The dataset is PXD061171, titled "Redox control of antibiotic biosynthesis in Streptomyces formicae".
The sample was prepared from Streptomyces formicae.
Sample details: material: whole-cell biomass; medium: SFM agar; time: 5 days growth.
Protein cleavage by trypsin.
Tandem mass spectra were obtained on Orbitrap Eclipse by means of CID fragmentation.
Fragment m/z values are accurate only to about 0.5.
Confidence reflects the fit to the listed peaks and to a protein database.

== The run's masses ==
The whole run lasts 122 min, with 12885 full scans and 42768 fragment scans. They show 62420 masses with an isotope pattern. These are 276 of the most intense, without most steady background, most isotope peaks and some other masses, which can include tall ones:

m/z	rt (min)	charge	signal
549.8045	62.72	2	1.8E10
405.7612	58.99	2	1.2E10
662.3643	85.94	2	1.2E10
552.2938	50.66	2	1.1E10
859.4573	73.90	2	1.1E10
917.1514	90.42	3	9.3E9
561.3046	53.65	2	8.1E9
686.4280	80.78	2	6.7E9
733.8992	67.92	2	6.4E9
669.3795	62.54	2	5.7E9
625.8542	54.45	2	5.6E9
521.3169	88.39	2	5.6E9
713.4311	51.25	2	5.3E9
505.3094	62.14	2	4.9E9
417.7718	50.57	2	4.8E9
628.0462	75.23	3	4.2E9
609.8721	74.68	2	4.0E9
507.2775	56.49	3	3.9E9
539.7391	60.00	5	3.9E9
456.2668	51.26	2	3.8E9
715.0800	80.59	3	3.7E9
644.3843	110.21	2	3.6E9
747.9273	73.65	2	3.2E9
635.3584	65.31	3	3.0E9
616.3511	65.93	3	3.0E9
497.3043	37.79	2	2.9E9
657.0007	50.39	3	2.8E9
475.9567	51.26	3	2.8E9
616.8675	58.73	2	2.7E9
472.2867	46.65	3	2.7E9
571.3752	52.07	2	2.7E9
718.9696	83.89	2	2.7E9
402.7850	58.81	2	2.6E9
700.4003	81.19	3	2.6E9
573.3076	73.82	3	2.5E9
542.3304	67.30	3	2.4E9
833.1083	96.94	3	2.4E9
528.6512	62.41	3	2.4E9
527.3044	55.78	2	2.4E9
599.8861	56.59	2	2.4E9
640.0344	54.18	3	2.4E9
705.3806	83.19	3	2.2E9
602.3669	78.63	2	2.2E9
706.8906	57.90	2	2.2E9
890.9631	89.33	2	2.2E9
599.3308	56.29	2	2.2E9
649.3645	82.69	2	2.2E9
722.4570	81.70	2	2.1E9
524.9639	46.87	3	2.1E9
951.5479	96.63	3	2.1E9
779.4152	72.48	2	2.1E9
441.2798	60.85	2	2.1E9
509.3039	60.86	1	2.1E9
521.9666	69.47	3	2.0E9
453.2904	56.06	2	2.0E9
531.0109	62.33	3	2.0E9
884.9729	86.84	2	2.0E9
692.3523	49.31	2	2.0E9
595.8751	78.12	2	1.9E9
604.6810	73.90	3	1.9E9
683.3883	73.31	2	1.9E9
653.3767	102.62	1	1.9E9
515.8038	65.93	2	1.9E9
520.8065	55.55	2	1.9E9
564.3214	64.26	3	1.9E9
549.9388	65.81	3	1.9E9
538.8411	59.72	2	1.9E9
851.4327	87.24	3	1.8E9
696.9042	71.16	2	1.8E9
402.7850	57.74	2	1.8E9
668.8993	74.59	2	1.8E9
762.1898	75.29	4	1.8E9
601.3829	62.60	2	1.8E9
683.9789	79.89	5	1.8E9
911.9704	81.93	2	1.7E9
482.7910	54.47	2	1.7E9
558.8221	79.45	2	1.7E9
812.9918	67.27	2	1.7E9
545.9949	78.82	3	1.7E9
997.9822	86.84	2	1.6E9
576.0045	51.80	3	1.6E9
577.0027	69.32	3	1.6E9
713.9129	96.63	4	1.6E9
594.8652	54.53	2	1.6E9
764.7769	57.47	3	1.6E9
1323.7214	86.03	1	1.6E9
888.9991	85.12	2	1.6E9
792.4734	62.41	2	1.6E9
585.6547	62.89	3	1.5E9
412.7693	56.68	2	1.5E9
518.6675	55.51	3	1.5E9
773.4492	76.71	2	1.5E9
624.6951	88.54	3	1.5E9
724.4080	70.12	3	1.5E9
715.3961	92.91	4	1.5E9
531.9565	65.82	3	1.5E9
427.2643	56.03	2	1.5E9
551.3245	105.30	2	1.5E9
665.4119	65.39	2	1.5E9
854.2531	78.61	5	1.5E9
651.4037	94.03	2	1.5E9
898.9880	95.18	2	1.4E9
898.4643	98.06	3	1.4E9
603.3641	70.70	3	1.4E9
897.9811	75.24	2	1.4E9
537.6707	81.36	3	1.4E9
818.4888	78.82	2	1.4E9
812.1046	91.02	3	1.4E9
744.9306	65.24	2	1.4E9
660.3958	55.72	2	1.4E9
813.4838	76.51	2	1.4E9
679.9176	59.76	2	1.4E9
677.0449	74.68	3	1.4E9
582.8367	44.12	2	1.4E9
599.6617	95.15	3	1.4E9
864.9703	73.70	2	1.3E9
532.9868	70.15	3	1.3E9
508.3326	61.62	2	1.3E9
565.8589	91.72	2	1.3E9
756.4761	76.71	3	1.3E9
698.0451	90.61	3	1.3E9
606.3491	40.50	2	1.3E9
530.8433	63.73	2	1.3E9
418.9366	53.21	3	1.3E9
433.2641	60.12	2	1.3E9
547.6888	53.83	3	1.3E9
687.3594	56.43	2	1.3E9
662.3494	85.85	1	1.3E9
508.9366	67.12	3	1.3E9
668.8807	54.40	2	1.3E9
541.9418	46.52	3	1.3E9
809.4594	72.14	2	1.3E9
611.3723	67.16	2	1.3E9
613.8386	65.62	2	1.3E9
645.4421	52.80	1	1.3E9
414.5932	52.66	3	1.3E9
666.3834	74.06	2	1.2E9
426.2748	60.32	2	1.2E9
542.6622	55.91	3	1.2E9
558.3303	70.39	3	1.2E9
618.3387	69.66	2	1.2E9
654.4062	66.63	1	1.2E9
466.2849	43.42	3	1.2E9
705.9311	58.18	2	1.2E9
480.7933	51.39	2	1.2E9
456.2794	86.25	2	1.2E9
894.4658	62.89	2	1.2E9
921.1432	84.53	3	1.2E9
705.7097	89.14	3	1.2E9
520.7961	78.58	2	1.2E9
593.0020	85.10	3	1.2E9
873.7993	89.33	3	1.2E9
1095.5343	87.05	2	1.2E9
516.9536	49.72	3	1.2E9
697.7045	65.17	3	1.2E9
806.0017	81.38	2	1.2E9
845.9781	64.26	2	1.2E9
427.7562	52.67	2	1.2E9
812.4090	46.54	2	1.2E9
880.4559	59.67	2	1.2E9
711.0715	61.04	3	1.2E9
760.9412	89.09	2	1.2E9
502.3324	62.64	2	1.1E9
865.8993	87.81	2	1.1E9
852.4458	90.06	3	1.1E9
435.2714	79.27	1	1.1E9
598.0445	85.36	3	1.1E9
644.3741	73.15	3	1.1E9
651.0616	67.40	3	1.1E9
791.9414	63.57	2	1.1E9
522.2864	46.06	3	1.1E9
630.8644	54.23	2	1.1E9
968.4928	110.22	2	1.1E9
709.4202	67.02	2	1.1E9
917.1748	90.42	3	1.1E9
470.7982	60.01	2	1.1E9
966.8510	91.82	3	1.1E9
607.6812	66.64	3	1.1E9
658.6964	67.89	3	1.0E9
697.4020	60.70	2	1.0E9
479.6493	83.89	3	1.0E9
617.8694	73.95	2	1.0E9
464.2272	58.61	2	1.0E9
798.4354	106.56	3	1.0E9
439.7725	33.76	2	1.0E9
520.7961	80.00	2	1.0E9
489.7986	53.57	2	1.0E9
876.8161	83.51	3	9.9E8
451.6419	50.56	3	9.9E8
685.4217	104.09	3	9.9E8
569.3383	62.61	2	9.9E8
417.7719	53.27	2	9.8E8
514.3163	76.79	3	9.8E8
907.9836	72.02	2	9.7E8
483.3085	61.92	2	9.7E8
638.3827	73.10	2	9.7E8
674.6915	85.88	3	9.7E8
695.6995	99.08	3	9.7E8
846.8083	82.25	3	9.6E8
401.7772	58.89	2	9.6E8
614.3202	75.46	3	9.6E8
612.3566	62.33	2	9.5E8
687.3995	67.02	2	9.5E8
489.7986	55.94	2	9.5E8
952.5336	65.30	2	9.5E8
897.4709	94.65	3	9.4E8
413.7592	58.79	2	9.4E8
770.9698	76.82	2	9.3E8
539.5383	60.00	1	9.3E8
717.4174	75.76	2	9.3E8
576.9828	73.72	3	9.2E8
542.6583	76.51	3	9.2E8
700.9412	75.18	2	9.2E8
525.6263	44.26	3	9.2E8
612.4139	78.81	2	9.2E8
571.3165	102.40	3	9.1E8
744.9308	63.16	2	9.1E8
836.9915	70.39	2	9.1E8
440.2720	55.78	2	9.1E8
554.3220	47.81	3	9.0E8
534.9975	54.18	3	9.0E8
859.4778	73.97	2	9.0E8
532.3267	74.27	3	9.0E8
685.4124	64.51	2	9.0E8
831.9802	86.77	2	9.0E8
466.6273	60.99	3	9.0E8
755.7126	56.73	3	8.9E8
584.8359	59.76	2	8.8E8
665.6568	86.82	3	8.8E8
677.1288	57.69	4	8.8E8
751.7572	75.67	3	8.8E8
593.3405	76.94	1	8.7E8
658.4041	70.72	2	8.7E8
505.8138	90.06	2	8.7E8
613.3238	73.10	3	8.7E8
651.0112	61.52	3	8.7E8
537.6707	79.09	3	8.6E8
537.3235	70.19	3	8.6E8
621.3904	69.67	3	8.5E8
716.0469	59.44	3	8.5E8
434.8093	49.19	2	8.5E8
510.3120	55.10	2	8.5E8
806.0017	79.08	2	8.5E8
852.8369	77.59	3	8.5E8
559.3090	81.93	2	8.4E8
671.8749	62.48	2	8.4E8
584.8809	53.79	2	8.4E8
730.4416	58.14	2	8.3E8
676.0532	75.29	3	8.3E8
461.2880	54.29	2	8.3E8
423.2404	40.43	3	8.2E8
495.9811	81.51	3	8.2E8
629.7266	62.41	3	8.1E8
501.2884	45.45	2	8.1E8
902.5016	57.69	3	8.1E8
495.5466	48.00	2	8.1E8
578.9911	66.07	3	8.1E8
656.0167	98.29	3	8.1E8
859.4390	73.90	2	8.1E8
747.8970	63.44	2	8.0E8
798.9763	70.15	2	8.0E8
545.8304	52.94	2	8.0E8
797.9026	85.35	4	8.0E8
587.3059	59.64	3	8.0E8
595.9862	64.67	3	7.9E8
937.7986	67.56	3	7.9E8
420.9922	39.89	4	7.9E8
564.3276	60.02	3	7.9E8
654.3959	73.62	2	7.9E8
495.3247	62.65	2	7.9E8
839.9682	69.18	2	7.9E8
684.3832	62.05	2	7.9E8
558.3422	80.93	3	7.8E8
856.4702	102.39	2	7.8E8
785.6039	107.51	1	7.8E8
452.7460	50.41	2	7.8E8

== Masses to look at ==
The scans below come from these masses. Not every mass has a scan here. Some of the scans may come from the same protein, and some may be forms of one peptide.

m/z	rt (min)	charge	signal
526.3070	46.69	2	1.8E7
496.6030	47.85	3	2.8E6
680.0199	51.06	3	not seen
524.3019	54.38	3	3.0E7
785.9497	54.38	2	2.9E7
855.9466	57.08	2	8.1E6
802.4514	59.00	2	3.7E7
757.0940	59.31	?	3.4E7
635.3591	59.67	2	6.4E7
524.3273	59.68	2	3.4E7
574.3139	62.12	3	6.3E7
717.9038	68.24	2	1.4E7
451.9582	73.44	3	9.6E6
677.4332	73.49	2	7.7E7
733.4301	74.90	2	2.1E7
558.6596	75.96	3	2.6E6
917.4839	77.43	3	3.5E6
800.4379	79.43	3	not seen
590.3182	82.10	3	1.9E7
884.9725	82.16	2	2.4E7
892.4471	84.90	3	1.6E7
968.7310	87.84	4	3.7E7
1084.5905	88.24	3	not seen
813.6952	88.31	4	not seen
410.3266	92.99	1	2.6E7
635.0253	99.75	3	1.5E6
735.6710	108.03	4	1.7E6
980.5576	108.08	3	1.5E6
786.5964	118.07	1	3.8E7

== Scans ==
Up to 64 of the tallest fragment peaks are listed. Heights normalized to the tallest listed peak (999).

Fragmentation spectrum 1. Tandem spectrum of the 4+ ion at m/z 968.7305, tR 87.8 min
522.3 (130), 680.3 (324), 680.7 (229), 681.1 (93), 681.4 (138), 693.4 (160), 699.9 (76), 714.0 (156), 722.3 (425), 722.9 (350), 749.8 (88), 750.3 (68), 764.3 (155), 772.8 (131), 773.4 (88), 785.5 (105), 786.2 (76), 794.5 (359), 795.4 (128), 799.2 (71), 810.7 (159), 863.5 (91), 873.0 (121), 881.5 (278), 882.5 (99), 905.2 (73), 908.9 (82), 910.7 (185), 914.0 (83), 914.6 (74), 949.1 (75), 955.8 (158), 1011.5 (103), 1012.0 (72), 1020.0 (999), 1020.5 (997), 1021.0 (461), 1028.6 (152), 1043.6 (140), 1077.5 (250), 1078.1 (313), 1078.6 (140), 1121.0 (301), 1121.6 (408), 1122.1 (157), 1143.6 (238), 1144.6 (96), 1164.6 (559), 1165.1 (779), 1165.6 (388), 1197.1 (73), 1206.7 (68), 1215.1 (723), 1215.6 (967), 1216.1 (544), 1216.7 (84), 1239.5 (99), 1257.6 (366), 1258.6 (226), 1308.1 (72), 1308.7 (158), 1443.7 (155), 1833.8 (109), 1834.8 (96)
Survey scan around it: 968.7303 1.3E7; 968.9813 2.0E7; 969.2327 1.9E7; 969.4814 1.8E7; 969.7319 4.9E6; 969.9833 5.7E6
Top hit: [TMTpro]-NFDLSFDNWTSSDPDEQAILNDGK[TMTpro]EHLR, 0.99
Source protein: Lipoprotein (KY5_4690c, A0A291QDR2)
Assignments: 522.3 (y6²⁺); 680.3 (y15³⁺); 693.4 (y9²⁺); 722.3 (b9²⁺); 750.3 (y10²⁺); 785.5 (y11²⁺); 794.5 (b4); 795.4 (b4 iso1); 810.7 (y19³⁺); 863.5 (b5-H2O); 881.5 (b5); 882.5 (b5 iso1); 910.7 (y21³⁺); 914.0 (y13²⁺); 949.1 (y22³⁺); 1020.0 (y15²⁺); 1028.6 (b6); 1043.6 (y6); 1077.5 (y16²⁺); 1121.6 (y17²⁺); 1143.6 (b7); 1144.6 (b7 iso1); 1165.1 (y18²⁺); 1215.6 (y19²⁺); 1239.5 (b8-H2O); 1257.6 (b8); 1258.6 (b8 iso1); 1308.1 (y20²⁺); 1443.7 (b9 or b23²⁺); 1833.8 (b13); 1834.8 (b13 iso1)

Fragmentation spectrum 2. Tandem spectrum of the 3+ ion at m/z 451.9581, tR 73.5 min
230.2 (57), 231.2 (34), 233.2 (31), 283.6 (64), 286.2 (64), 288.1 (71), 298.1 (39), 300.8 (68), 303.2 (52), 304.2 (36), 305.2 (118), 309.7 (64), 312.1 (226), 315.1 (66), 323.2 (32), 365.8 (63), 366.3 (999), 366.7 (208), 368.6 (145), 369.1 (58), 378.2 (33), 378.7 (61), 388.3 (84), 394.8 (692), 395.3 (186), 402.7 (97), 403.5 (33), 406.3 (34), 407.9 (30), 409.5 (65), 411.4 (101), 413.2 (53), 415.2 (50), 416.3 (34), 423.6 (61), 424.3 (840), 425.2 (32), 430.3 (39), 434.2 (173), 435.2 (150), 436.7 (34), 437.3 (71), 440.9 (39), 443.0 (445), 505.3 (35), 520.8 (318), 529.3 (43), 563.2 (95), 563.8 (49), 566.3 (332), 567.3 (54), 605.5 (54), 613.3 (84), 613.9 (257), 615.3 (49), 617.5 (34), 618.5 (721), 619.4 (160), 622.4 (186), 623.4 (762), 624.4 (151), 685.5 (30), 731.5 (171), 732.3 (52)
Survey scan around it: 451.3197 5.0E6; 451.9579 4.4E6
Top hit: [TMTpro]-VTLLGDK[TMTpro], 0.90
Source protein: Lipoprotein (KY5_4690c, A0A291QDR2)
Assignments: 312.1 (y3²⁺); 366.3 (b4²⁺); 368.6 (y4²⁺); 394.8 (b5²⁺); 434.2 (y1-NH3); 505.3 (b2); 566.3 (y2); 567.3 (y2 iso1); 618.5 (b3); 619.4 (b3 iso1); 623.4 (y3); 624.4 (y3 iso1); 731.5 (b4); 732.3 (b4 iso1)

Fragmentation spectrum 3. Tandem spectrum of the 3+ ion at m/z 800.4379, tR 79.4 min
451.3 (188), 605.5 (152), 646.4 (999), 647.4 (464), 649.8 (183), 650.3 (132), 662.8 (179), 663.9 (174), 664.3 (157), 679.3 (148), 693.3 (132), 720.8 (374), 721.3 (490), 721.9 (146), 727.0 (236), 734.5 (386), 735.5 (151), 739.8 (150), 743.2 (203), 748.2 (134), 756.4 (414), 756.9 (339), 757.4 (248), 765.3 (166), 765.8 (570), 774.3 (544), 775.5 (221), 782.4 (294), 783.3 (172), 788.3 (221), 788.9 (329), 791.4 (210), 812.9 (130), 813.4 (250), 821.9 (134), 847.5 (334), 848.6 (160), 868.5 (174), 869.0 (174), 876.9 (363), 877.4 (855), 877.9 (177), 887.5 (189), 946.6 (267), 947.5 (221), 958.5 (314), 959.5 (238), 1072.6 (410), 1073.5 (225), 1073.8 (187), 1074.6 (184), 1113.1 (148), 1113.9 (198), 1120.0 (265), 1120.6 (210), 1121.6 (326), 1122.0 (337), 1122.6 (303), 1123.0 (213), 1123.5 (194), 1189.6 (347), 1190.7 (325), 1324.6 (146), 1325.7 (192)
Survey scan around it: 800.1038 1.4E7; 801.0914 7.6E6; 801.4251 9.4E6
Top hit: [TMTpro]-LQGMLVQDHNALQPQFVR selected as M+1, 0.99
Source protein: Oxidoreductase YncB (KY5_2485c, A0A291Q7N2)
Assignments: 605.5 (y10²⁺); 646.4 (y5); 647.4 (y5 iso1); 662.8 (y11²⁺); 721.3 (b10²⁺); 727.0 (y12²⁺); 734.5 (b4); 735.5 (b4 iso1); 756.4 (b11²⁺ or y6-H2O); 774.3 (y6); 775.5 (y6 iso1); 813.4 (b12²⁺); 847.5 (b5); 848.6 (b5 iso1); 877.4 (b13²⁺); 887.5 (y7); 946.6 (b6); 958.5 (y8); 959.5 (y8 iso1); 1072.6 (y9); 1073.5 (y9 iso1); 1189.6 (b8); 1190.7 (b8 iso1); 1324.6 (y11)

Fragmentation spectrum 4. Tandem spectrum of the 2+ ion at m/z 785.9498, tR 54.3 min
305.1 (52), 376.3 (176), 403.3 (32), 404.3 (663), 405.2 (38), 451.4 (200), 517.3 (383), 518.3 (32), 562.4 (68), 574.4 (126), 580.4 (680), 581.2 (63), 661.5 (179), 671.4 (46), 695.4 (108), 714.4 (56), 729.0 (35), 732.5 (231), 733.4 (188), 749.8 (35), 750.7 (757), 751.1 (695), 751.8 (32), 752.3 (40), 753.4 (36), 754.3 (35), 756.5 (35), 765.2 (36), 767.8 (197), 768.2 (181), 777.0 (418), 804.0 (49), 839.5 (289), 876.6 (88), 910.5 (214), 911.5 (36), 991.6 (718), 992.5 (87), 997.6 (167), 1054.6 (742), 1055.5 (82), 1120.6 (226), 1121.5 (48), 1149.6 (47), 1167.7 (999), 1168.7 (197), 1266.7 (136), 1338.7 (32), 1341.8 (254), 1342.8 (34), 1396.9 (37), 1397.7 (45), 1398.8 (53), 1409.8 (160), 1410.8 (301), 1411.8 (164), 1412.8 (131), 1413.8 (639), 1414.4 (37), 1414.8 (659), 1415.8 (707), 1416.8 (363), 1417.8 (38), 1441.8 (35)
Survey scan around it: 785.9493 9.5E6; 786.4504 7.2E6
Top hit: [TMTpro]-VIGSAGSDEK[TMTpro], 0.99
Source protein: Oxidoreductase YncB (KY5_2485c, A0A291Q7N2)
Assignments: 376.3 (a1); 404.3 (b1); 405.2 (b1 iso1); 451.4 (y1); 517.3 (b2); 518.3 (b2 iso1); 562.4 (y2-H2O); 574.4 (b3); 580.4 (y2); 581.2 (y2 iso1); 661.5 (b4); 695.4 (y3); 714.4 (b5-H2O); 732.5 (b5); 777.0 (p-H2O²⁺); 839.5 (y5); 876.6 (b7); 910.5 (y6); 911.5 (y6 iso1); 991.6 (b8); 992.5 (b8 iso1); 997.6 (y7); 1054.6 (y8); 1055.5 (y8 iso1); 1120.6 (b9); 1121.5 (b9 iso1); 1149.6 (y9-H2O); 1167.7 (y9); 1168.7 (y9 iso1)

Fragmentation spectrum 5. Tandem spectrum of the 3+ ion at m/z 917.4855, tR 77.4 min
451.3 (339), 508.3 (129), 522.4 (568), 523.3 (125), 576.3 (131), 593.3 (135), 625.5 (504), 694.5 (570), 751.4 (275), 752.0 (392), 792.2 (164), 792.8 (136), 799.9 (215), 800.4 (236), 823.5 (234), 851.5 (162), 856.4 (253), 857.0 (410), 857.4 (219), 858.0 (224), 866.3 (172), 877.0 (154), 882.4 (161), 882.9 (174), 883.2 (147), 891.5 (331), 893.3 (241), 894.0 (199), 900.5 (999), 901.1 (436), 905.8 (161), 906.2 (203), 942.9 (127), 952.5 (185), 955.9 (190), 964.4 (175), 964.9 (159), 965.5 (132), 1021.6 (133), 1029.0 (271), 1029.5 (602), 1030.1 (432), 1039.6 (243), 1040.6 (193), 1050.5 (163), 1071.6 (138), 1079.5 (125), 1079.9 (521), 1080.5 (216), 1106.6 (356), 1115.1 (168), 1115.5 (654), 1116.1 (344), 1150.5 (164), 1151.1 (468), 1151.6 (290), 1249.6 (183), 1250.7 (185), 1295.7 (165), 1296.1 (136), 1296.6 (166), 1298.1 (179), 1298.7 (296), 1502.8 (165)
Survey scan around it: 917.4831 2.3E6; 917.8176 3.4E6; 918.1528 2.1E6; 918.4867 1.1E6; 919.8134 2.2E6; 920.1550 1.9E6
Top hit: [TMTpro]-RDGFELTYTNPLSEETAAK[TMTpro], 0.99
Source protein: Putative large multi-functional protein (KY5_0679, A0A291Q2I4)
Assignments: 451.3 (y1); 522.4 (y2); 523.3 (y2 iso1); 576.3 (b2); 593.3 (y3); 625.5 (y9²⁺); 694.5 (y4 or b9²⁺); 751.4 (b10²⁺); 799.9 (b11²⁺); 823.5 (y5); 900.5 (b13²⁺); 952.5 (y6); 964.4 (b14²⁺); 1021.6 (y7-H2O); 1029.5 (b15²⁺); 1039.6 (y7); 1040.6 (y7 iso1); 1079.9 (b16²⁺); 1115.5 (b17²⁺); 1151.1 (b18²⁺); 1249.6 (y9)

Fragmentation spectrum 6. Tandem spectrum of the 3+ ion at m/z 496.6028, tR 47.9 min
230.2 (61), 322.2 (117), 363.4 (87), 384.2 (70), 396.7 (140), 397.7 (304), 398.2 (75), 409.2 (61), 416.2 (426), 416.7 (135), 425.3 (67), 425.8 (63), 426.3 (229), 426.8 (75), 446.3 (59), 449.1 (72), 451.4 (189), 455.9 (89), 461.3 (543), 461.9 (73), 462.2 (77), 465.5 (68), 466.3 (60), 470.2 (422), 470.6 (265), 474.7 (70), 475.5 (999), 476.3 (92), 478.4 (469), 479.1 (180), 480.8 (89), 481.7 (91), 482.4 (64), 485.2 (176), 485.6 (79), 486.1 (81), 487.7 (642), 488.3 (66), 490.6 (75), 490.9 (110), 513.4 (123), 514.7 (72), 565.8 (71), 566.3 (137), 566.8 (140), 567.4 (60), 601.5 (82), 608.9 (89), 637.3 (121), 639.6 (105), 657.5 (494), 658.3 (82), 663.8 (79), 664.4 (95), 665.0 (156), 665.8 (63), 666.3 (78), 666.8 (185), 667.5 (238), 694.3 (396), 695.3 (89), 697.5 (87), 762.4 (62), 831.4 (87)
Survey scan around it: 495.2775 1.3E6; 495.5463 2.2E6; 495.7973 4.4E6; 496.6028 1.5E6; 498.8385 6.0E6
Top hit: [TMTpro]-GVPVHGIDM[Oxidation]SR, 0.99
Source protein: Methyltransferase SCO0408 (KY5_0275, A0A291Q193)
Assignments: 397.7 (b5²⁺); 409.2 (y3); 416.2 (y7²⁺); 426.3 (b6²⁺); 461.3 (b2); 490.9 (p-H2O³⁺); 637.3 (y5); 657.5 (b4 or b10²⁺); 694.3 (y6); 695.3 (y6 iso1); 831.4 (y7)

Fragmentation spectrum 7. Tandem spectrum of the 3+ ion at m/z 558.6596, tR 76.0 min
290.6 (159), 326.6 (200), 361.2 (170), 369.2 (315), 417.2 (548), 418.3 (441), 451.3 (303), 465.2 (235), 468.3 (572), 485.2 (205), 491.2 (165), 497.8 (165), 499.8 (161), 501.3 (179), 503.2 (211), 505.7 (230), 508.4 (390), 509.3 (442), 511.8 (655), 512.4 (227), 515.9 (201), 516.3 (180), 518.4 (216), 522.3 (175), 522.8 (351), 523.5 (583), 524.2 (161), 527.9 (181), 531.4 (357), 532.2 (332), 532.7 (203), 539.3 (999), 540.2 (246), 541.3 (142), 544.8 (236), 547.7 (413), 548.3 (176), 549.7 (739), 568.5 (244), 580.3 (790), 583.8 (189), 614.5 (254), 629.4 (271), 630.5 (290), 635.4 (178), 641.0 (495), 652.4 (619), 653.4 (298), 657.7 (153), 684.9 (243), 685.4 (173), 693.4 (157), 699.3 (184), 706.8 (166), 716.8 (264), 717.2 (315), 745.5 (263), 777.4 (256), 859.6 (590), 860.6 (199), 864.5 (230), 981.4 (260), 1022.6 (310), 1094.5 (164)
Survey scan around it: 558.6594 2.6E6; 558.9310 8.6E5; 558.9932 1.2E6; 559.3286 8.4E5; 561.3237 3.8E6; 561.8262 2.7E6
Top hit: [TMTpro]-LIVDNYLAVHGR, 0.99
Source protein: Oxygenase (Secreted protein) (KY5_0486c, A0A291Q1Y9)
Assignments: 326.6 (y6²⁺); 369.2 (y3); 465.2 (y8²⁺); 468.3 (y4); 511.8 (b6²⁺); 522.3 (y5-NH3); 522.8 (y9²⁺); 531.4 (b2); 539.3 (y5); 540.2 (y5 iso1); 568.5 (b7²⁺); 630.5 (b3); 635.4 (y6-NH3); 652.4 (y6); 745.5 (b4); 859.6 (b5); 860.6 (b5 iso1); 1022.6 (b6)

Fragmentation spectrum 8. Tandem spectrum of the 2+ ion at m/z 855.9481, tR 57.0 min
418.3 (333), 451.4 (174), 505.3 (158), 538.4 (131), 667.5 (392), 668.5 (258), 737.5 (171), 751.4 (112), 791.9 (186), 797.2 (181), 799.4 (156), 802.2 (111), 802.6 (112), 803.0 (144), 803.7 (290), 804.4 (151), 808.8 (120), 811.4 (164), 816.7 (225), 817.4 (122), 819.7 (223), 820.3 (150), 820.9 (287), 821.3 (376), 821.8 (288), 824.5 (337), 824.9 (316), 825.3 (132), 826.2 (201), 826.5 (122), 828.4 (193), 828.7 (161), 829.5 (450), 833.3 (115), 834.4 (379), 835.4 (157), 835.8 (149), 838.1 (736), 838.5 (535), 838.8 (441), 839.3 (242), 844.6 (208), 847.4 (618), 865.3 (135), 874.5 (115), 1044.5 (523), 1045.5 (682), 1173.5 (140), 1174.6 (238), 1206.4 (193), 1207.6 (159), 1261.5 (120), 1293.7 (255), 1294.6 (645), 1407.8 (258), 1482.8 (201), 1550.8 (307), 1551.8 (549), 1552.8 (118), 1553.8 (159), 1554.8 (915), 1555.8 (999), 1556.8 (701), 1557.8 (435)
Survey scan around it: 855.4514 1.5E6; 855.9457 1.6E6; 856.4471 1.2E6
Top hit: [TMTpro]-LSYC[Carbamidomethyl]TDESK[TMTpro], 0.85
Source protein: Lipoprotein (KY5_4690c, A0A291QDR2)
Assignments: 418.3 (b1); 451.4 (y1); 505.3 (b2); 538.4 (y2); 667.5 (y3); 828.4 (b4); 847.4 (p-H2O²⁺); 1044.5 (b6); 1173.5 (b7); 1206.4 (y7); 1207.6 (y7 iso1); 1293.7 (y8)

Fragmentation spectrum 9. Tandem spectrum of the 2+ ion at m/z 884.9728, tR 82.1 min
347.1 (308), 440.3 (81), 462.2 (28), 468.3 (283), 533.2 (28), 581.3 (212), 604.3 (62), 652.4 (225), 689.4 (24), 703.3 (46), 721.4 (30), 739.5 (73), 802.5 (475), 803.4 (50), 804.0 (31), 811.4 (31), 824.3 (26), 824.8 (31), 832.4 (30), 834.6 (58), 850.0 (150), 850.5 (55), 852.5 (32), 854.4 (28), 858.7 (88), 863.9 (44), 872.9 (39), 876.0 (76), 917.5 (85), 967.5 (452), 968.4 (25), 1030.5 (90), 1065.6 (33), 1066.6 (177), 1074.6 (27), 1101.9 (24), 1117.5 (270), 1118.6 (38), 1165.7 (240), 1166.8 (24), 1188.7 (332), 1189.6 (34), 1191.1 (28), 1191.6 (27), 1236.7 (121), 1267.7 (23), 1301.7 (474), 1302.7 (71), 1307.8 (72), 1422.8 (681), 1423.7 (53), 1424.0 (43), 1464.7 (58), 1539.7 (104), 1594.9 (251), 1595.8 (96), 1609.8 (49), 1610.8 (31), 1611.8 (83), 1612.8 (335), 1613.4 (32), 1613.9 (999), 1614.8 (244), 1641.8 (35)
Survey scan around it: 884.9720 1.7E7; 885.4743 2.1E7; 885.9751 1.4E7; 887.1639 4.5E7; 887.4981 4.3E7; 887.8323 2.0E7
Top hit: [TMTpro]-YLASLDVVAADGDR, 0.99
Source protein: O-methyltransferase (KY5_8024, A0A291QN97)
Assignments: 347.1 (y3); 440.3 (a1); 462.2 (y4); 468.3 (b1); 533.2 (y5); 581.3 (b2); 604.3 (y6); 652.4 (b3); 703.3 (y7); 721.4 (b4-H2O); 739.5 (b4); 802.5 (y8); 803.4 (y8 iso1); 834.6 (b5-H2O); 852.5 (b5); 876.0 (p-H2O²⁺); 917.5 (y9); 967.5 (b6); 968.4 (b6 iso1); 1030.5 (y10); 1066.6 (b7); 1117.5 (y11); 1118.6 (y11 iso1); 1165.7 (b8); 1166.8 (b8 iso1); 1188.7 (y12); 1189.6 (y12 iso1); 1236.7 (b9); 1301.7 (y13); 1302.7 (y13 iso1); 1307.8 (b10); 1422.8 (b11); 1423.7 (b11 iso1); 1594.9 (b13); 1595.8 (b13 iso1)

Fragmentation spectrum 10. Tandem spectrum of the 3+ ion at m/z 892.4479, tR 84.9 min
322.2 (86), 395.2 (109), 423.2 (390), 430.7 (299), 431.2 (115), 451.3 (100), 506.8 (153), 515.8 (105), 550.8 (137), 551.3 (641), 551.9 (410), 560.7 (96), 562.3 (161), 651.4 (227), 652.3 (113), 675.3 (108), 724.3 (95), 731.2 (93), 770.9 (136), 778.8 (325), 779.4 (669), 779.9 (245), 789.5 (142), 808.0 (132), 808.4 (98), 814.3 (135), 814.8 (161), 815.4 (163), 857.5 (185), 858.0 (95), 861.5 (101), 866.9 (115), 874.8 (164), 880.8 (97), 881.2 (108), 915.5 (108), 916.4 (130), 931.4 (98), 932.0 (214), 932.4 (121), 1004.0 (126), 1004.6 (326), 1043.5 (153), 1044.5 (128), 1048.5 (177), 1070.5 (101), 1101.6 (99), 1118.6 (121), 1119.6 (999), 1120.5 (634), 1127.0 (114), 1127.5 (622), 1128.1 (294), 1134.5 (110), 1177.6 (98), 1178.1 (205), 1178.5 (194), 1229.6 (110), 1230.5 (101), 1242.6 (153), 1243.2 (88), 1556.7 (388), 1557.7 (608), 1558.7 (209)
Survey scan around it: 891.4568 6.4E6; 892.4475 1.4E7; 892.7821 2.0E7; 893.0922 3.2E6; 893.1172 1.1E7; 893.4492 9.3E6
Top hit: [TMTpro]-AADLNASTAPETWQTYDITFR, 0.99
Source protein: Putative large multi-functional protein (KY5_0679, A0A291Q2I4)
Assignments: 322.2 (y2); 423.2 (y3); 562.3 (b3); 651.4 (y5); 652.3 (y5 iso1); 675.3 (b4); 724.3 (b12²⁺); 778.8 (y12²⁺); 789.5 (b5); 808.0 (b13-H2O²⁺); 814.8 (y13²⁺); 881.2 (b14²⁺); 915.5 (y7); 931.4 (b15²⁺); 1004.0 (b16-H2O²⁺); 1043.5 (y8); 1044.5 (y8 iso1); 1048.5 (b8); 1070.5 (b17²⁺); 1101.6 (b9-H2O); 1119.6 (b9); 1120.5 (b9 iso1); 1127.5 (b18²⁺); 1178.1 (b19²⁺); 1229.6 (y9); 1230.5 (y9 iso1); 1556.7 (y12)

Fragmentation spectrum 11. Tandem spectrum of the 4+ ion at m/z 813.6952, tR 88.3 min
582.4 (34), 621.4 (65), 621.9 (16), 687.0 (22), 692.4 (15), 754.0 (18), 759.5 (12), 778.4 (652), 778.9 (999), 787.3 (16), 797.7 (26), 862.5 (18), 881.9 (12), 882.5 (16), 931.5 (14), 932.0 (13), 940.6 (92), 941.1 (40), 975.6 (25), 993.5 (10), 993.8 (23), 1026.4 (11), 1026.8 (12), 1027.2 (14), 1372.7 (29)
Top hit: [TMTpro]-WK[TMTpro]PPGADAFTTVPNSVLSTDADVVR, 0.60
Source protein: Putative large multi-functional protein (KY5_0679, A0A291Q2I4), if the peptide is right
Assignments: 687.0 (y13²⁺); 778.4 (y15-H2O²⁺ or y15-NH3²⁺); 940.6 (b12²⁺); 975.6 (y9); 1372.7 (y13)

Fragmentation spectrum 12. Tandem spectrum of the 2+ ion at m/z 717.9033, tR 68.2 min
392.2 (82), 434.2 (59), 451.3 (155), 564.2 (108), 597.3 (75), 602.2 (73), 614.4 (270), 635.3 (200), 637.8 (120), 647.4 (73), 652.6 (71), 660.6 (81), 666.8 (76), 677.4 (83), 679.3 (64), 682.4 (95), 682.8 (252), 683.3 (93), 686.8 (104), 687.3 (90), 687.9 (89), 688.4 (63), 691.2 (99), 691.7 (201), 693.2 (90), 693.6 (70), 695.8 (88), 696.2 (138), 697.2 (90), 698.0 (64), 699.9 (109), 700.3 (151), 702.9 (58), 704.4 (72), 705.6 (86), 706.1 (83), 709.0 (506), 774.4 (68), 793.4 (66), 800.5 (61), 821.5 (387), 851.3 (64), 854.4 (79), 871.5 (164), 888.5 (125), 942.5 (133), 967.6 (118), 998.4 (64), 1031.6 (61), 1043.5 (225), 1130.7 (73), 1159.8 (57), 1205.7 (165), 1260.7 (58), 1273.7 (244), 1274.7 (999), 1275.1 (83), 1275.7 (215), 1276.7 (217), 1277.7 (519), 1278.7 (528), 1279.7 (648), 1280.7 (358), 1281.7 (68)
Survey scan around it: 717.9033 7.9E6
Top hit: [TMTpro]-STAAWPLGATR, 0.99
Source protein: Siderophore biosynthesis non-ribosomal peptide synthetase modules (KY5_0291, A0A291Q0P4)
Assignments: 392.2 (b1); 564.2 (b3); 597.3 (y6-NH3); 614.4 (y6); 635.3 (b4); 709.0 (p-H2O²⁺); 793.4 (a5); 800.5 (y7); 821.5 (b5); 854.4 (y8-NH3); 871.5 (y8); 942.5 (y9); 1031.6 (b7); 1043.5 (y10); 1159.8 (b9); 1260.7 (b10)

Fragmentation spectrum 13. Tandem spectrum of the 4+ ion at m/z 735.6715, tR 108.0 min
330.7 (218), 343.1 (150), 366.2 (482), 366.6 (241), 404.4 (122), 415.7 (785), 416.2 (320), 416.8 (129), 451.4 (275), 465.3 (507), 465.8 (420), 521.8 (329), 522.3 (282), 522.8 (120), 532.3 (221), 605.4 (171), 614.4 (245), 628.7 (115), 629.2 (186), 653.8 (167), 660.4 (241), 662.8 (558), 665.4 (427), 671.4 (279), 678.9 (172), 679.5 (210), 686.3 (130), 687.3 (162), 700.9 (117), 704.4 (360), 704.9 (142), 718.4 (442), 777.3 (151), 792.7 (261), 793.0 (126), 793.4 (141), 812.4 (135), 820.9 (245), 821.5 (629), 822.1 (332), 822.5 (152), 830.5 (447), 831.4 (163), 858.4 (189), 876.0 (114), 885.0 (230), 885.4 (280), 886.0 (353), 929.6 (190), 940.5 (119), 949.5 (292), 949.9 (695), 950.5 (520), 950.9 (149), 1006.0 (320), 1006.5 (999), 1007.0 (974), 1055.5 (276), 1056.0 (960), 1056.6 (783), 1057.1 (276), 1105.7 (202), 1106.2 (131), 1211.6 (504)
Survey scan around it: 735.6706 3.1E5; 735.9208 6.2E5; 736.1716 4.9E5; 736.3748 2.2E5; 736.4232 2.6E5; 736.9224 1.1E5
Top hit: [TMTpro]-VQQAVVIEQGTLLIVDNYLAVHGR, 0.99
Source protein: Oxygenase (Secreted protein) (KY5_0486c, A0A291Q1Y9)
Assignments: 404.4 (b1); 465.3 (y8²⁺ or b6²⁺); 532.3 (b2); 660.4 (b3); 704.4 (y19³⁺); 792.7 (y14²⁺); 820.9 (y15²⁺); 830.5 (b5); 831.4 (b5 iso1); 885.4 (y16²⁺); 929.6 (y8 or b6); 949.9 (y17²⁺); 1006.0 (y18²⁺ or b16²⁺); 1056.0 (y19²⁺)

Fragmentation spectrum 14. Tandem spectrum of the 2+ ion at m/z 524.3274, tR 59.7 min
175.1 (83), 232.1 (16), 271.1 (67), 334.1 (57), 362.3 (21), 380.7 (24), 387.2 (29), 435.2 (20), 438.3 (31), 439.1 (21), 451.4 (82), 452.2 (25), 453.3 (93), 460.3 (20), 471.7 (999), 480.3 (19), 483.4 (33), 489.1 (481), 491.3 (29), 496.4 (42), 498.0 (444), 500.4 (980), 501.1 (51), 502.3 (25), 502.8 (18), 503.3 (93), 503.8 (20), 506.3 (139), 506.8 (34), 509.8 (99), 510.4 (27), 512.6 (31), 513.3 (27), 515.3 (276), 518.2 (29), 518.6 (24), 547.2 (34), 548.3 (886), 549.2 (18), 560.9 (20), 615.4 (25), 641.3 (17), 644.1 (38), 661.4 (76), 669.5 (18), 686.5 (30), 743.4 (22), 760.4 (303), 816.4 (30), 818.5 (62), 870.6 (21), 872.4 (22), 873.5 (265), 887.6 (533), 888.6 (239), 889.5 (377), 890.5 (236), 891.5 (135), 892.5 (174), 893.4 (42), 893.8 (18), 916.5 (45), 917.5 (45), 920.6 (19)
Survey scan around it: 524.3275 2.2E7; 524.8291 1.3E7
Top hit: [TMTpro]-GADLVIR, 0.99
Source protein: ABC transporter, ATP-binding protein (KY5_7459, A0A291QLS1)
Assignments: 175.1 (y1); 271.1 (y2-NH3); 362.3 (b1); 387.2 (y3); 483.4 (y4-NH3); 500.4 (y4); 515.3 (p-H2O²⁺); 548.3 (b3); 549.2 (b3 iso1); 615.4 (y5); 661.4 (b4); 686.5 (y6); 760.4 (b5); 873.5 (b6)

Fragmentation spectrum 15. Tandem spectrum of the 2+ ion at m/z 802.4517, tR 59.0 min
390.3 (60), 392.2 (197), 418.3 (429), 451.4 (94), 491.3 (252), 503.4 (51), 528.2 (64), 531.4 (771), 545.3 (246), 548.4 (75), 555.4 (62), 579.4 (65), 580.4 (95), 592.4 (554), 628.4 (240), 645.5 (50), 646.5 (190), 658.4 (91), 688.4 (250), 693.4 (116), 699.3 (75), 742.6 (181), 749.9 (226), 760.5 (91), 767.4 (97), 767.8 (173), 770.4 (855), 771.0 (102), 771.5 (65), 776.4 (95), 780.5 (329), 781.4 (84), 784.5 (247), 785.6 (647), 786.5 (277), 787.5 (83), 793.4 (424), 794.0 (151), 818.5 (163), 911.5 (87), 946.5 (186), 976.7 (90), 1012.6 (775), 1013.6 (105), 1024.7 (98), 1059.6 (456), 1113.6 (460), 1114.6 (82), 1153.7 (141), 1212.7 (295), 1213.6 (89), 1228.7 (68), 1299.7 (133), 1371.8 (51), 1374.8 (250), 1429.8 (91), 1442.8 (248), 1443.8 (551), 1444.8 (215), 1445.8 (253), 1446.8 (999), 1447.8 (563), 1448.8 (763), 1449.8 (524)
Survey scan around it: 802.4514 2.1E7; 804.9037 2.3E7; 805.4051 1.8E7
Top hit: [TMTpro]-SVTPEQLPSVSR, 0.99
Source protein: Oxidoreductase YncB (KY5_2485c, A0A291Q7N2)
Assignments: 392.2 (b1); 491.3 (b2); 528.2 (y5-NH3); 545.3 (y5); 548.4 (y10-H2O²⁺); 592.4 (b3); 658.4 (y6); 793.4 (p-H2O²⁺); 818.5 (b5); 946.5 (b6); 1012.6 (y9); 1013.6 (y9 iso1); 1059.6 (b7); 1113.6 (y10); 1114.6 (y10 iso1); 1212.7 (y11); 1213.6 (y11 iso1); 1429.8 (b11)

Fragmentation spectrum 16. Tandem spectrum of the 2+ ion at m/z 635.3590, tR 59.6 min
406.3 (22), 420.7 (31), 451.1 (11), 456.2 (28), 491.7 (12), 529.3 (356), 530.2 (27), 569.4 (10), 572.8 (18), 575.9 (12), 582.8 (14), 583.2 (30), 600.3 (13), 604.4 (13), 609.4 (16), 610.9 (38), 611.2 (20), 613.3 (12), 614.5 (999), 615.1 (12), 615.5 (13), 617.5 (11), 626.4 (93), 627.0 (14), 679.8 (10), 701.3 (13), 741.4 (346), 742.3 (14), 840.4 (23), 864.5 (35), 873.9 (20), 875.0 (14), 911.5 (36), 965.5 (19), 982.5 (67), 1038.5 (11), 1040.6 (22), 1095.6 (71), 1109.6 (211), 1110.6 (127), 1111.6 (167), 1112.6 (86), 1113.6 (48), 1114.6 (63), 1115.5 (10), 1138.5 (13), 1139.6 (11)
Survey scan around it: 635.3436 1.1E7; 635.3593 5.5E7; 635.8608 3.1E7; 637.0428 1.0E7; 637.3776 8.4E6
Top hit: [TMTpro]-TYGDVAALR, 0.99
Source protein: ABC transporter, ATP-binding protein (KY5_7459, A0A291QLS1)
Assignments: 406.3 (b1); 529.3 (y5); 530.2 (y5 iso1); 741.4 (b4); 742.3 (b4 iso1); 840.4 (b5); 864.5 (y8); 911.5 (b6); 982.5 (b7); 1095.6 (b8)

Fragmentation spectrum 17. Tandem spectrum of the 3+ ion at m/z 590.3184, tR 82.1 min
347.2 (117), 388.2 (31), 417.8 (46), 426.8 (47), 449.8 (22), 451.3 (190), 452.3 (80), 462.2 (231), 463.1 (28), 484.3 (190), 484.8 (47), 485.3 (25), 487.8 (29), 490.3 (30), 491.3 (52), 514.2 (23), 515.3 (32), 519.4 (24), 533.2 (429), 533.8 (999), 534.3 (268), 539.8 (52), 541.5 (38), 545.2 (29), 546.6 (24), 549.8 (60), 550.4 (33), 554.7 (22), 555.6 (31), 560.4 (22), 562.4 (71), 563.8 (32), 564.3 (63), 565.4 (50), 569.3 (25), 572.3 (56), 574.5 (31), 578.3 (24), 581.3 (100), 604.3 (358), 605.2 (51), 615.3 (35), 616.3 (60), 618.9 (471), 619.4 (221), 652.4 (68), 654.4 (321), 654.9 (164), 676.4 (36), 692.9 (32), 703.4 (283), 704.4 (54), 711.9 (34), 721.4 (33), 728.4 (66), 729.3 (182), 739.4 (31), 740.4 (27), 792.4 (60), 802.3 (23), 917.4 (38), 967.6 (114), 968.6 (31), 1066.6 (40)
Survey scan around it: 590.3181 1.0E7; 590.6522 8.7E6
The same neutral mass as scan 9, in a different charge state and at about the same time. Recurring here: scan 9's b7, y3, y4, y5, y6, y7, y8 and y9.
Top hit: [TMTpro]-YLASLDVVAADGDR, 0.99
Source protein: O-methyltransferase (KY5_8024, A0A291QN97)
Assignments: 347.2 (y3); 462.2 (y4); 463.1 (y4 iso1); 484.3 (b6²⁺); 515.3 (y5-H2O); 533.2 (y5); 533.8 (b7²⁺); 581.3 (b2); 604.3 (y6); 605.2 (y6 iso1); 618.9 (b9²⁺); 652.4 (b3); 654.4 (b10²⁺); 703.4 (y7); 704.4 (y7 iso1); 711.9 (b11²⁺); 721.4 (b4-H2O); 739.4 (b4); 802.3 (y8); 917.4 (y9); 967.6 (b6); 968.6 (b6 iso1); 1066.6 (b7)

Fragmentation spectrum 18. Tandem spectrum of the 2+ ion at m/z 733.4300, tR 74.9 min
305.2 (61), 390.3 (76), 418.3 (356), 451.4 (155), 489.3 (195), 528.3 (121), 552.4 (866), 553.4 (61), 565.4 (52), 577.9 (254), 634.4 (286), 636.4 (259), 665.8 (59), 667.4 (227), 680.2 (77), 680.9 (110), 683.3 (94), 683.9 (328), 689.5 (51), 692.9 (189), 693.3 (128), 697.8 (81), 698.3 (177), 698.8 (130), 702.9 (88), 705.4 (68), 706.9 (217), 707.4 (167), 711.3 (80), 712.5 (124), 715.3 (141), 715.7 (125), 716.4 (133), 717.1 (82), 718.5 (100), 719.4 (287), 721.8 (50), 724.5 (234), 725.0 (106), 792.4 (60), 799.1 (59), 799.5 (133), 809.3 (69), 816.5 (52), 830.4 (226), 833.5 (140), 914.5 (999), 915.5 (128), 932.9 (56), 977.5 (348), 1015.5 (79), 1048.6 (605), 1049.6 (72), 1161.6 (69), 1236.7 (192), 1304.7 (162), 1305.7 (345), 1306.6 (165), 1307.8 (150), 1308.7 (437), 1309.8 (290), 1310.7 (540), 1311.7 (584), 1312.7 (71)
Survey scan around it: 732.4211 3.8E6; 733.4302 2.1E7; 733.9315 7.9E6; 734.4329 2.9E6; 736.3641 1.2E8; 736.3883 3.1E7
Top hit: [TMTpro]-LAFYDTK[TMTpro], 0.99
Source protein: Lipoprotein (KY5_4690c, A0A291QDR2)
Assignments: 390.3 (a1); 418.3 (b1); 451.4 (y1); 489.3 (b2); 552.4 (y2); 553.4 (y2 iso1); 636.4 (b3); 667.4 (y3); 724.5 (p-H2O²⁺); 799.5 (b4); 830.4 (y4); 914.5 (b5); 915.5 (b5 iso1); 977.5 (y5); 1015.5 (b6); 1048.6 (y6); 1049.6 (y6 iso1)

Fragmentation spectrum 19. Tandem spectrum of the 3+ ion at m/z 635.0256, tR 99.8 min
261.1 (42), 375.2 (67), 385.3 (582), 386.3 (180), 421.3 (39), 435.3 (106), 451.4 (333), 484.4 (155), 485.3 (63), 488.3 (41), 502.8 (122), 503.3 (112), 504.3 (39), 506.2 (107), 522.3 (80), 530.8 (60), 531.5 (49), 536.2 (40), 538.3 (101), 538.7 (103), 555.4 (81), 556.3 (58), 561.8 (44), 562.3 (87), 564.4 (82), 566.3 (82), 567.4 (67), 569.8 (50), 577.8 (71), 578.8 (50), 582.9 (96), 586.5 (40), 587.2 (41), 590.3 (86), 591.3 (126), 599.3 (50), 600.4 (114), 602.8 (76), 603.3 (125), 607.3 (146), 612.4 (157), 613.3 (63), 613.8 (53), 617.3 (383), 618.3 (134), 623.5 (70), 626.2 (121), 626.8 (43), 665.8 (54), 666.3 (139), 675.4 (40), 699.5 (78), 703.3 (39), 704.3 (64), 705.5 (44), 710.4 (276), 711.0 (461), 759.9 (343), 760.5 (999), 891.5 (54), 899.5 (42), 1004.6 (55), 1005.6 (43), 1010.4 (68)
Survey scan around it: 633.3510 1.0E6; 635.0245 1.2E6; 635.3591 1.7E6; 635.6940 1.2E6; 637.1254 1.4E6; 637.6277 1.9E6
Top hit: [TMTpro]-TLADWLAESGAVPLR, 0.99
Source protein: NmrA-like domain-containing protein (KY5_7696c, A0A291QMK1)
Assignments: 385.3 (y3); 386.3 (y3 iso1); 484.4 (y4); 485.3 (y4 iso1); 538.7 (b7²⁺); 555.4 (y5); 562.3 (a3); 590.3 (b3); 603.3 (b8²⁺); 612.4 (y6); 613.3 (y6 iso1); 699.5 (y7); 710.4 (b11²⁺); 759.9 (b12²⁺); 891.5 (b5); 899.5 (y9); 1004.6 (b6); 1005.6 (b6 iso1)

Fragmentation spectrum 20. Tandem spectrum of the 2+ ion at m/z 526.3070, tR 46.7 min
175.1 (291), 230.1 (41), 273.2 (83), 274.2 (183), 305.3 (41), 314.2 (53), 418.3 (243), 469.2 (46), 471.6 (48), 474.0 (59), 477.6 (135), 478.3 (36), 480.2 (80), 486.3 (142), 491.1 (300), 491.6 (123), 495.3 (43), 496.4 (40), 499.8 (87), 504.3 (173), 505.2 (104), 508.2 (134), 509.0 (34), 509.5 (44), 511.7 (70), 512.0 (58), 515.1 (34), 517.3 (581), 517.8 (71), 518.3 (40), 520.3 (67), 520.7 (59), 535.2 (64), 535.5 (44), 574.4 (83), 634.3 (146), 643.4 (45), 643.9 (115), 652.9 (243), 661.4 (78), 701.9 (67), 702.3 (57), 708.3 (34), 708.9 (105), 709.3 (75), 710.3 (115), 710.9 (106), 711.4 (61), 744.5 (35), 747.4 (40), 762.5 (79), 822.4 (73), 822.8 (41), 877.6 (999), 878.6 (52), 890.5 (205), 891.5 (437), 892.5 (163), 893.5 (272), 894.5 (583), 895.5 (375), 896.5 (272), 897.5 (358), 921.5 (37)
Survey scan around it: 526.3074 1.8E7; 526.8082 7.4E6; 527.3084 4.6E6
Top hit: [TMTpro]-LVGSTDR, 0.98
Source protein: Putative DNA-binding protein (KY5_5984c, A0A291QHC9)
Assignments: 175.1 (y1); 273.2 (y2-NH3); 418.3 (b1); 478.3 (y4); 535.2 (y5); 574.4 (b3); 634.3 (y6); 643.4 (b4-H2O); 661.4 (b4); 744.5 (b5-H2O); 762.5 (b5); 877.6 (b6); 878.6 (b6 iso1)

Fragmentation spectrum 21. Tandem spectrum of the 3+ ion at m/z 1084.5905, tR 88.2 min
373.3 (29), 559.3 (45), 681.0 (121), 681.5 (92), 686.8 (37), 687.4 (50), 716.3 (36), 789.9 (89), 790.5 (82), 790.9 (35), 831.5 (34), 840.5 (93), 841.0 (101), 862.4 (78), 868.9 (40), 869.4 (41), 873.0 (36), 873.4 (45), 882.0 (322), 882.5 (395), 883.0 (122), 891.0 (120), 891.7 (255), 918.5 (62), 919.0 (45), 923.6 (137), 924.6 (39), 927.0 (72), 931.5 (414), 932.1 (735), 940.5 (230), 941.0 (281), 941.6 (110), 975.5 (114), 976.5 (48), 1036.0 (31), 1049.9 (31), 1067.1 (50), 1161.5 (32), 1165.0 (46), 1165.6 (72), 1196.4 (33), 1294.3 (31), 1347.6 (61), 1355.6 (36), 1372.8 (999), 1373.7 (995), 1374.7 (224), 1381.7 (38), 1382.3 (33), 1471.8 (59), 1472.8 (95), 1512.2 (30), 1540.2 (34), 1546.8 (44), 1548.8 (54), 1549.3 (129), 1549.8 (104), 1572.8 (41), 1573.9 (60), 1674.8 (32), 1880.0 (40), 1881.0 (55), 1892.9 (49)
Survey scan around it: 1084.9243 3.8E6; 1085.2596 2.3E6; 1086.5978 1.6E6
Top hit: [TMTpro]-WK[TMTpro]PPGADAFTTVPNSVLSTDADVVR, 0.99
Source protein: Putative large multi-functional protein (KY5_0679, A0A291Q2I4)
Assignments: 373.3 (y3); 559.3 (y5); 681.0 (b7²⁺); 686.8 (y13²⁺); 789.9 (b9²⁺); 841.0 (b10²⁺); 862.4 (y8); 882.0 (b11-H2O²⁺); 891.0 (b11²⁺); 923.6 (b2); 924.6 (b2 iso1); 931.5 (b12-H2O²⁺); 940.5 (b12²⁺); 975.5 (y9); 976.5 (y9 iso1); 1161.5 (y11); 1165.0 (y23²⁺); 1355.6 (y13-NH3); 1372.8 (y13); 1373.7 (y13 iso1); 1471.8 (y14); 1572.8 (y15); 1880.0 (b12); 1881.0 (b12 iso1)

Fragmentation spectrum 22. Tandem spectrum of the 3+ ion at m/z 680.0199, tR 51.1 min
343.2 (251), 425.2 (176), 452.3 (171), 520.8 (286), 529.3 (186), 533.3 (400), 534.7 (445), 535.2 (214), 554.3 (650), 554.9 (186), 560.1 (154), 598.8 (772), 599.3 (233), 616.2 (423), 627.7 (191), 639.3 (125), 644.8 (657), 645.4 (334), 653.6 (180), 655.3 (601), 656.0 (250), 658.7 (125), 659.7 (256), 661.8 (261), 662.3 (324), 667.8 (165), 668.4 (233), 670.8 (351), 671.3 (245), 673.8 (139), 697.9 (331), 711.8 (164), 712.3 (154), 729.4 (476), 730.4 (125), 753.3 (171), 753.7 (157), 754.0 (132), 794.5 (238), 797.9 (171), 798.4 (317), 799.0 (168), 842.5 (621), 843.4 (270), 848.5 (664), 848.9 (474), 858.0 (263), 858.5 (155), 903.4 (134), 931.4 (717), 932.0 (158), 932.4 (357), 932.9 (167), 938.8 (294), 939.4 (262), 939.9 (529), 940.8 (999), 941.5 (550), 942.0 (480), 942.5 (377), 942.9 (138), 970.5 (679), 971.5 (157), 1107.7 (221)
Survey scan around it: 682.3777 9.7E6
Top hit: [TMTpro]-LDC[Carbamidomethyl]THHQLLSGEPAR, 0.99
Source protein: Siderophore biosynthesis non-ribosomal peptide synthetase modules (KY5_0291, A0A291Q0P4)
Assignments: 343.2 (y3); 529.3 (y5); 533.3 (b2); 534.7 (b6²⁺); 554.3 (y10²⁺); 598.8 (b7²⁺); 616.2 (y6); 655.3 (b8²⁺); 711.8 (b9²⁺); 729.4 (y7); 730.4 (y7 iso1); 753.3 (y13²⁺); 794.5 (b4); 842.5 (y8); 843.4 (y8 iso1); 848.5 (b12²⁺); 931.4 (b5); 970.5 (y9); 971.5 (y9 iso1); 1107.7 (y10)

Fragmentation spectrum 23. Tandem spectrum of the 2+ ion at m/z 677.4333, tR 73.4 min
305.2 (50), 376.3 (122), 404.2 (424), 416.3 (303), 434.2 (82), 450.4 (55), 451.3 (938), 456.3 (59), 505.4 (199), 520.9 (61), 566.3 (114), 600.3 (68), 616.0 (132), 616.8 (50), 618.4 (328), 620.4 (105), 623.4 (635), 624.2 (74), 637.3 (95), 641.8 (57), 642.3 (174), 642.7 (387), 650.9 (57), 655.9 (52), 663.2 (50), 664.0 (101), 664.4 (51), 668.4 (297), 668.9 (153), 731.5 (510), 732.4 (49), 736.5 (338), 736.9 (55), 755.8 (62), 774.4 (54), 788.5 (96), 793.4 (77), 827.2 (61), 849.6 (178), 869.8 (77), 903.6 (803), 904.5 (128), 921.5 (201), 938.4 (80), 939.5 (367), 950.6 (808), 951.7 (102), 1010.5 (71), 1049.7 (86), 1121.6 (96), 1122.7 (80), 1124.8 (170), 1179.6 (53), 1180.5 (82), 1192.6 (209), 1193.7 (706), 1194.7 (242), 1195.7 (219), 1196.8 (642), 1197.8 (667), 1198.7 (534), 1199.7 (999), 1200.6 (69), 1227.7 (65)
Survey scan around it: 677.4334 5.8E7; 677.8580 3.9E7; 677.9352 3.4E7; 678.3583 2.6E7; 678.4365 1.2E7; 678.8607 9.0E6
The same neutral mass as scan 2, in a different charge state and at about the same time. Recurring here: scan 2's b2, b3, b4, y2 and y3.
Top hit: [TMTpro]-VTLLGDK[TMTpro], 0.98
Source protein: Lipoprotein (KY5_4690c, A0A291QDR2)
Assignments: 376.3 (a1); 404.2 (b1); 434.2 (y1-NH3); 451.3 (y1); 505.4 (b2); 566.3 (y2); 600.3 (b3-H2O); 618.4 (b3); 623.4 (y3); 668.4 (p-H2O²⁺); 731.5 (b4); 732.4 (b4 iso1); 736.5 (y4); 788.5 (b5); 849.6 (y5); 903.6 (b6); 904.5 (b6 iso1); 950.6 (y6); 951.7 (y6 iso1)

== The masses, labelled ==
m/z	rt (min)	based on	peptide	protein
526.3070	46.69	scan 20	[TMTpro]-LVGSTDR	Putative DNA-binding protein (A0A291QHC9)
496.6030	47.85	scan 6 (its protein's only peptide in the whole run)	[TMTpro]-GVPVHGIDM[Oxidation]SR	Methyltransferase SCO0408 (A0A291Q193) (rests on one peptide)
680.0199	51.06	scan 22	[TMTpro]-LDC[Carbamidomethyl]THHQLLSGEPAR	Siderophore biosynthesis non-ribosomal peptide synthetase modules (A0A291Q0P4)
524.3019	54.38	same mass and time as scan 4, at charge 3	[TMTpro]-VIGSAGSDEK[TMTpro]	Oxidoreductase YncB (A0A291Q7N2)
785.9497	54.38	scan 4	[TMTpro]-VIGSAGSDEK[TMTpro]	Oxidoreductase YncB (A0A291Q7N2)
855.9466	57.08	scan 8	[TMTpro]-LSYC[Carbamidomethyl]TDESK[TMTpro]	Lipoprotein (A0A291QDR2)
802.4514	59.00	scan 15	[TMTpro]-SVTPEQLPSVSR	Oxidoreductase YncB (A0A291Q7N2)
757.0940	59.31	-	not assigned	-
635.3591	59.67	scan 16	[TMTpro]-TYGDVAALR	ABC transporter, ATP-binding protein (A0A291QLS1)
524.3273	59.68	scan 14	[TMTpro]-GADLVIR	ABC transporter, ATP-binding protein (A0A291QLS1)
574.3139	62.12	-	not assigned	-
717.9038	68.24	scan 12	[TMTpro]-STAAWPLGATR	Siderophore biosynthesis non-ribosomal peptide synthetase modules (A0A291Q0P4)
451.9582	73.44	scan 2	[TMTpro]-VTLLGDK[TMTpro]	Lipoprotein (A0A291QDR2)
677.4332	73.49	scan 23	[TMTpro]-VTLLGDK[TMTpro]	Lipoprotein (A0A291QDR2)
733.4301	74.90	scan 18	[TMTpro]-LAFYDTK[TMTpro]	Lipoprotein (A0A291QDR2)
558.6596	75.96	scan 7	[TMTpro]-LIVDNYLAVHGR	Oxygenase (Secreted protein) (A0A291Q1Y9)
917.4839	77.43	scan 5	[TMTpro]-RDGFELTYTNPLSEETAAK[TMTpro]	Putative large multi-functional protein (A0A291Q2I4)
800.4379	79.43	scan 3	[TMTpro]-LQGMLVQDHNALQPQFVR selected as M+1	Oxidoreductase YncB (A0A291Q7N2)
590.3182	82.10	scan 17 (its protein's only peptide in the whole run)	[TMTpro]-YLASLDVVAADGDR	O-methyltransferase (A0A291QN97) (rests on one peptide)
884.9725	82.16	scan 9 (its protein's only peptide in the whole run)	[TMTpro]-YLASLDVVAADGDR	O-methyltransferase (A0A291QN97) (rests on one peptide)
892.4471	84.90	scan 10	[TMTpro]-AADLNASTAPETWQTYDITFR	Putative large multi-functional protein (A0A291Q2I4)
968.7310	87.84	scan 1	[TMTpro]-NFDLSFDNWTSSDPDEQAILNDGK[TMTpro]EHLR	Lipoprotein (A0A291QDR2)
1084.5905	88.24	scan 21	[TMTpro]-WK[TMTpro]PPGADAFTTVPNSVLSTDADVVR	Putative large multi-functional protein (A0A291Q2I4)
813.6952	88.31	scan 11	[TMTpro]-WK[TMTpro]PPGADAFTTVPNSVLSTDADVVR (uncertain)	Putative large multi-functional protein (A0A291Q2I4), if the peptide is right
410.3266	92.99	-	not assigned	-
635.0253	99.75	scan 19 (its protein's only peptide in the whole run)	[TMTpro]-TLADWLAESGAVPLR	NmrA-like domain-containing protein (A0A291QMK1) (rests on one peptide)
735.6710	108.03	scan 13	[TMTpro]-VQQAVVIEQGTLLIVDNYLAVHGR	Oxygenase (Secreted protein) (A0A291Q1Y9)
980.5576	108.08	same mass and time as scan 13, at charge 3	[TMTpro]-VQQAVVIEQGTLLIVDNYLAVHGR	Oxygenase (Secreted protein) (A0A291Q1Y9)
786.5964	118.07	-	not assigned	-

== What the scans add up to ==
- Scans 1, 2, 8, 18 and 23: 4 peptides of Lipoprotein (KY5_4690c, A0A291QDR2). These scans cover residues 75-102, 118-124, 155-161 and 167-175 of its 225 residues.
- Scans 3, 4 and 15: 3 peptides of Oxidoreductase YncB (KY5_2485c, A0A291Q7N2). These scans cover residues 2-13, 182-191 and 281-298 of its 343 residues.
- Scans 5, 10 and 21: 3 peptides of Putative large multi-functional protein (KY5_0679, A0A291Q2I4). These scans cover residues 160-184, 555-573 and 902-922 of its 993 residues. Scan 11 may belong here too.
- Scans 7 and 13: 2 peptides of Oxygenase (Secreted protein) (KY5_0486c, A0A291Q1Y9). These scans cover residues 277-300 of its 339 residues.
- Scans 12 and 22: 2 peptides of Siderophore biosynthesis non-ribosomal peptide synthetase modules (KY5_0291, A0A291Q0P4). These scans cover residues 358-368 and 1291-1305 of its 1319 residues.
- Scans 14 and 16: 2 peptides of ABC transporter, ATP-binding protein (KY5_7459, A0A291QLS1). These scans cover residues 23-38 of its 249 residues.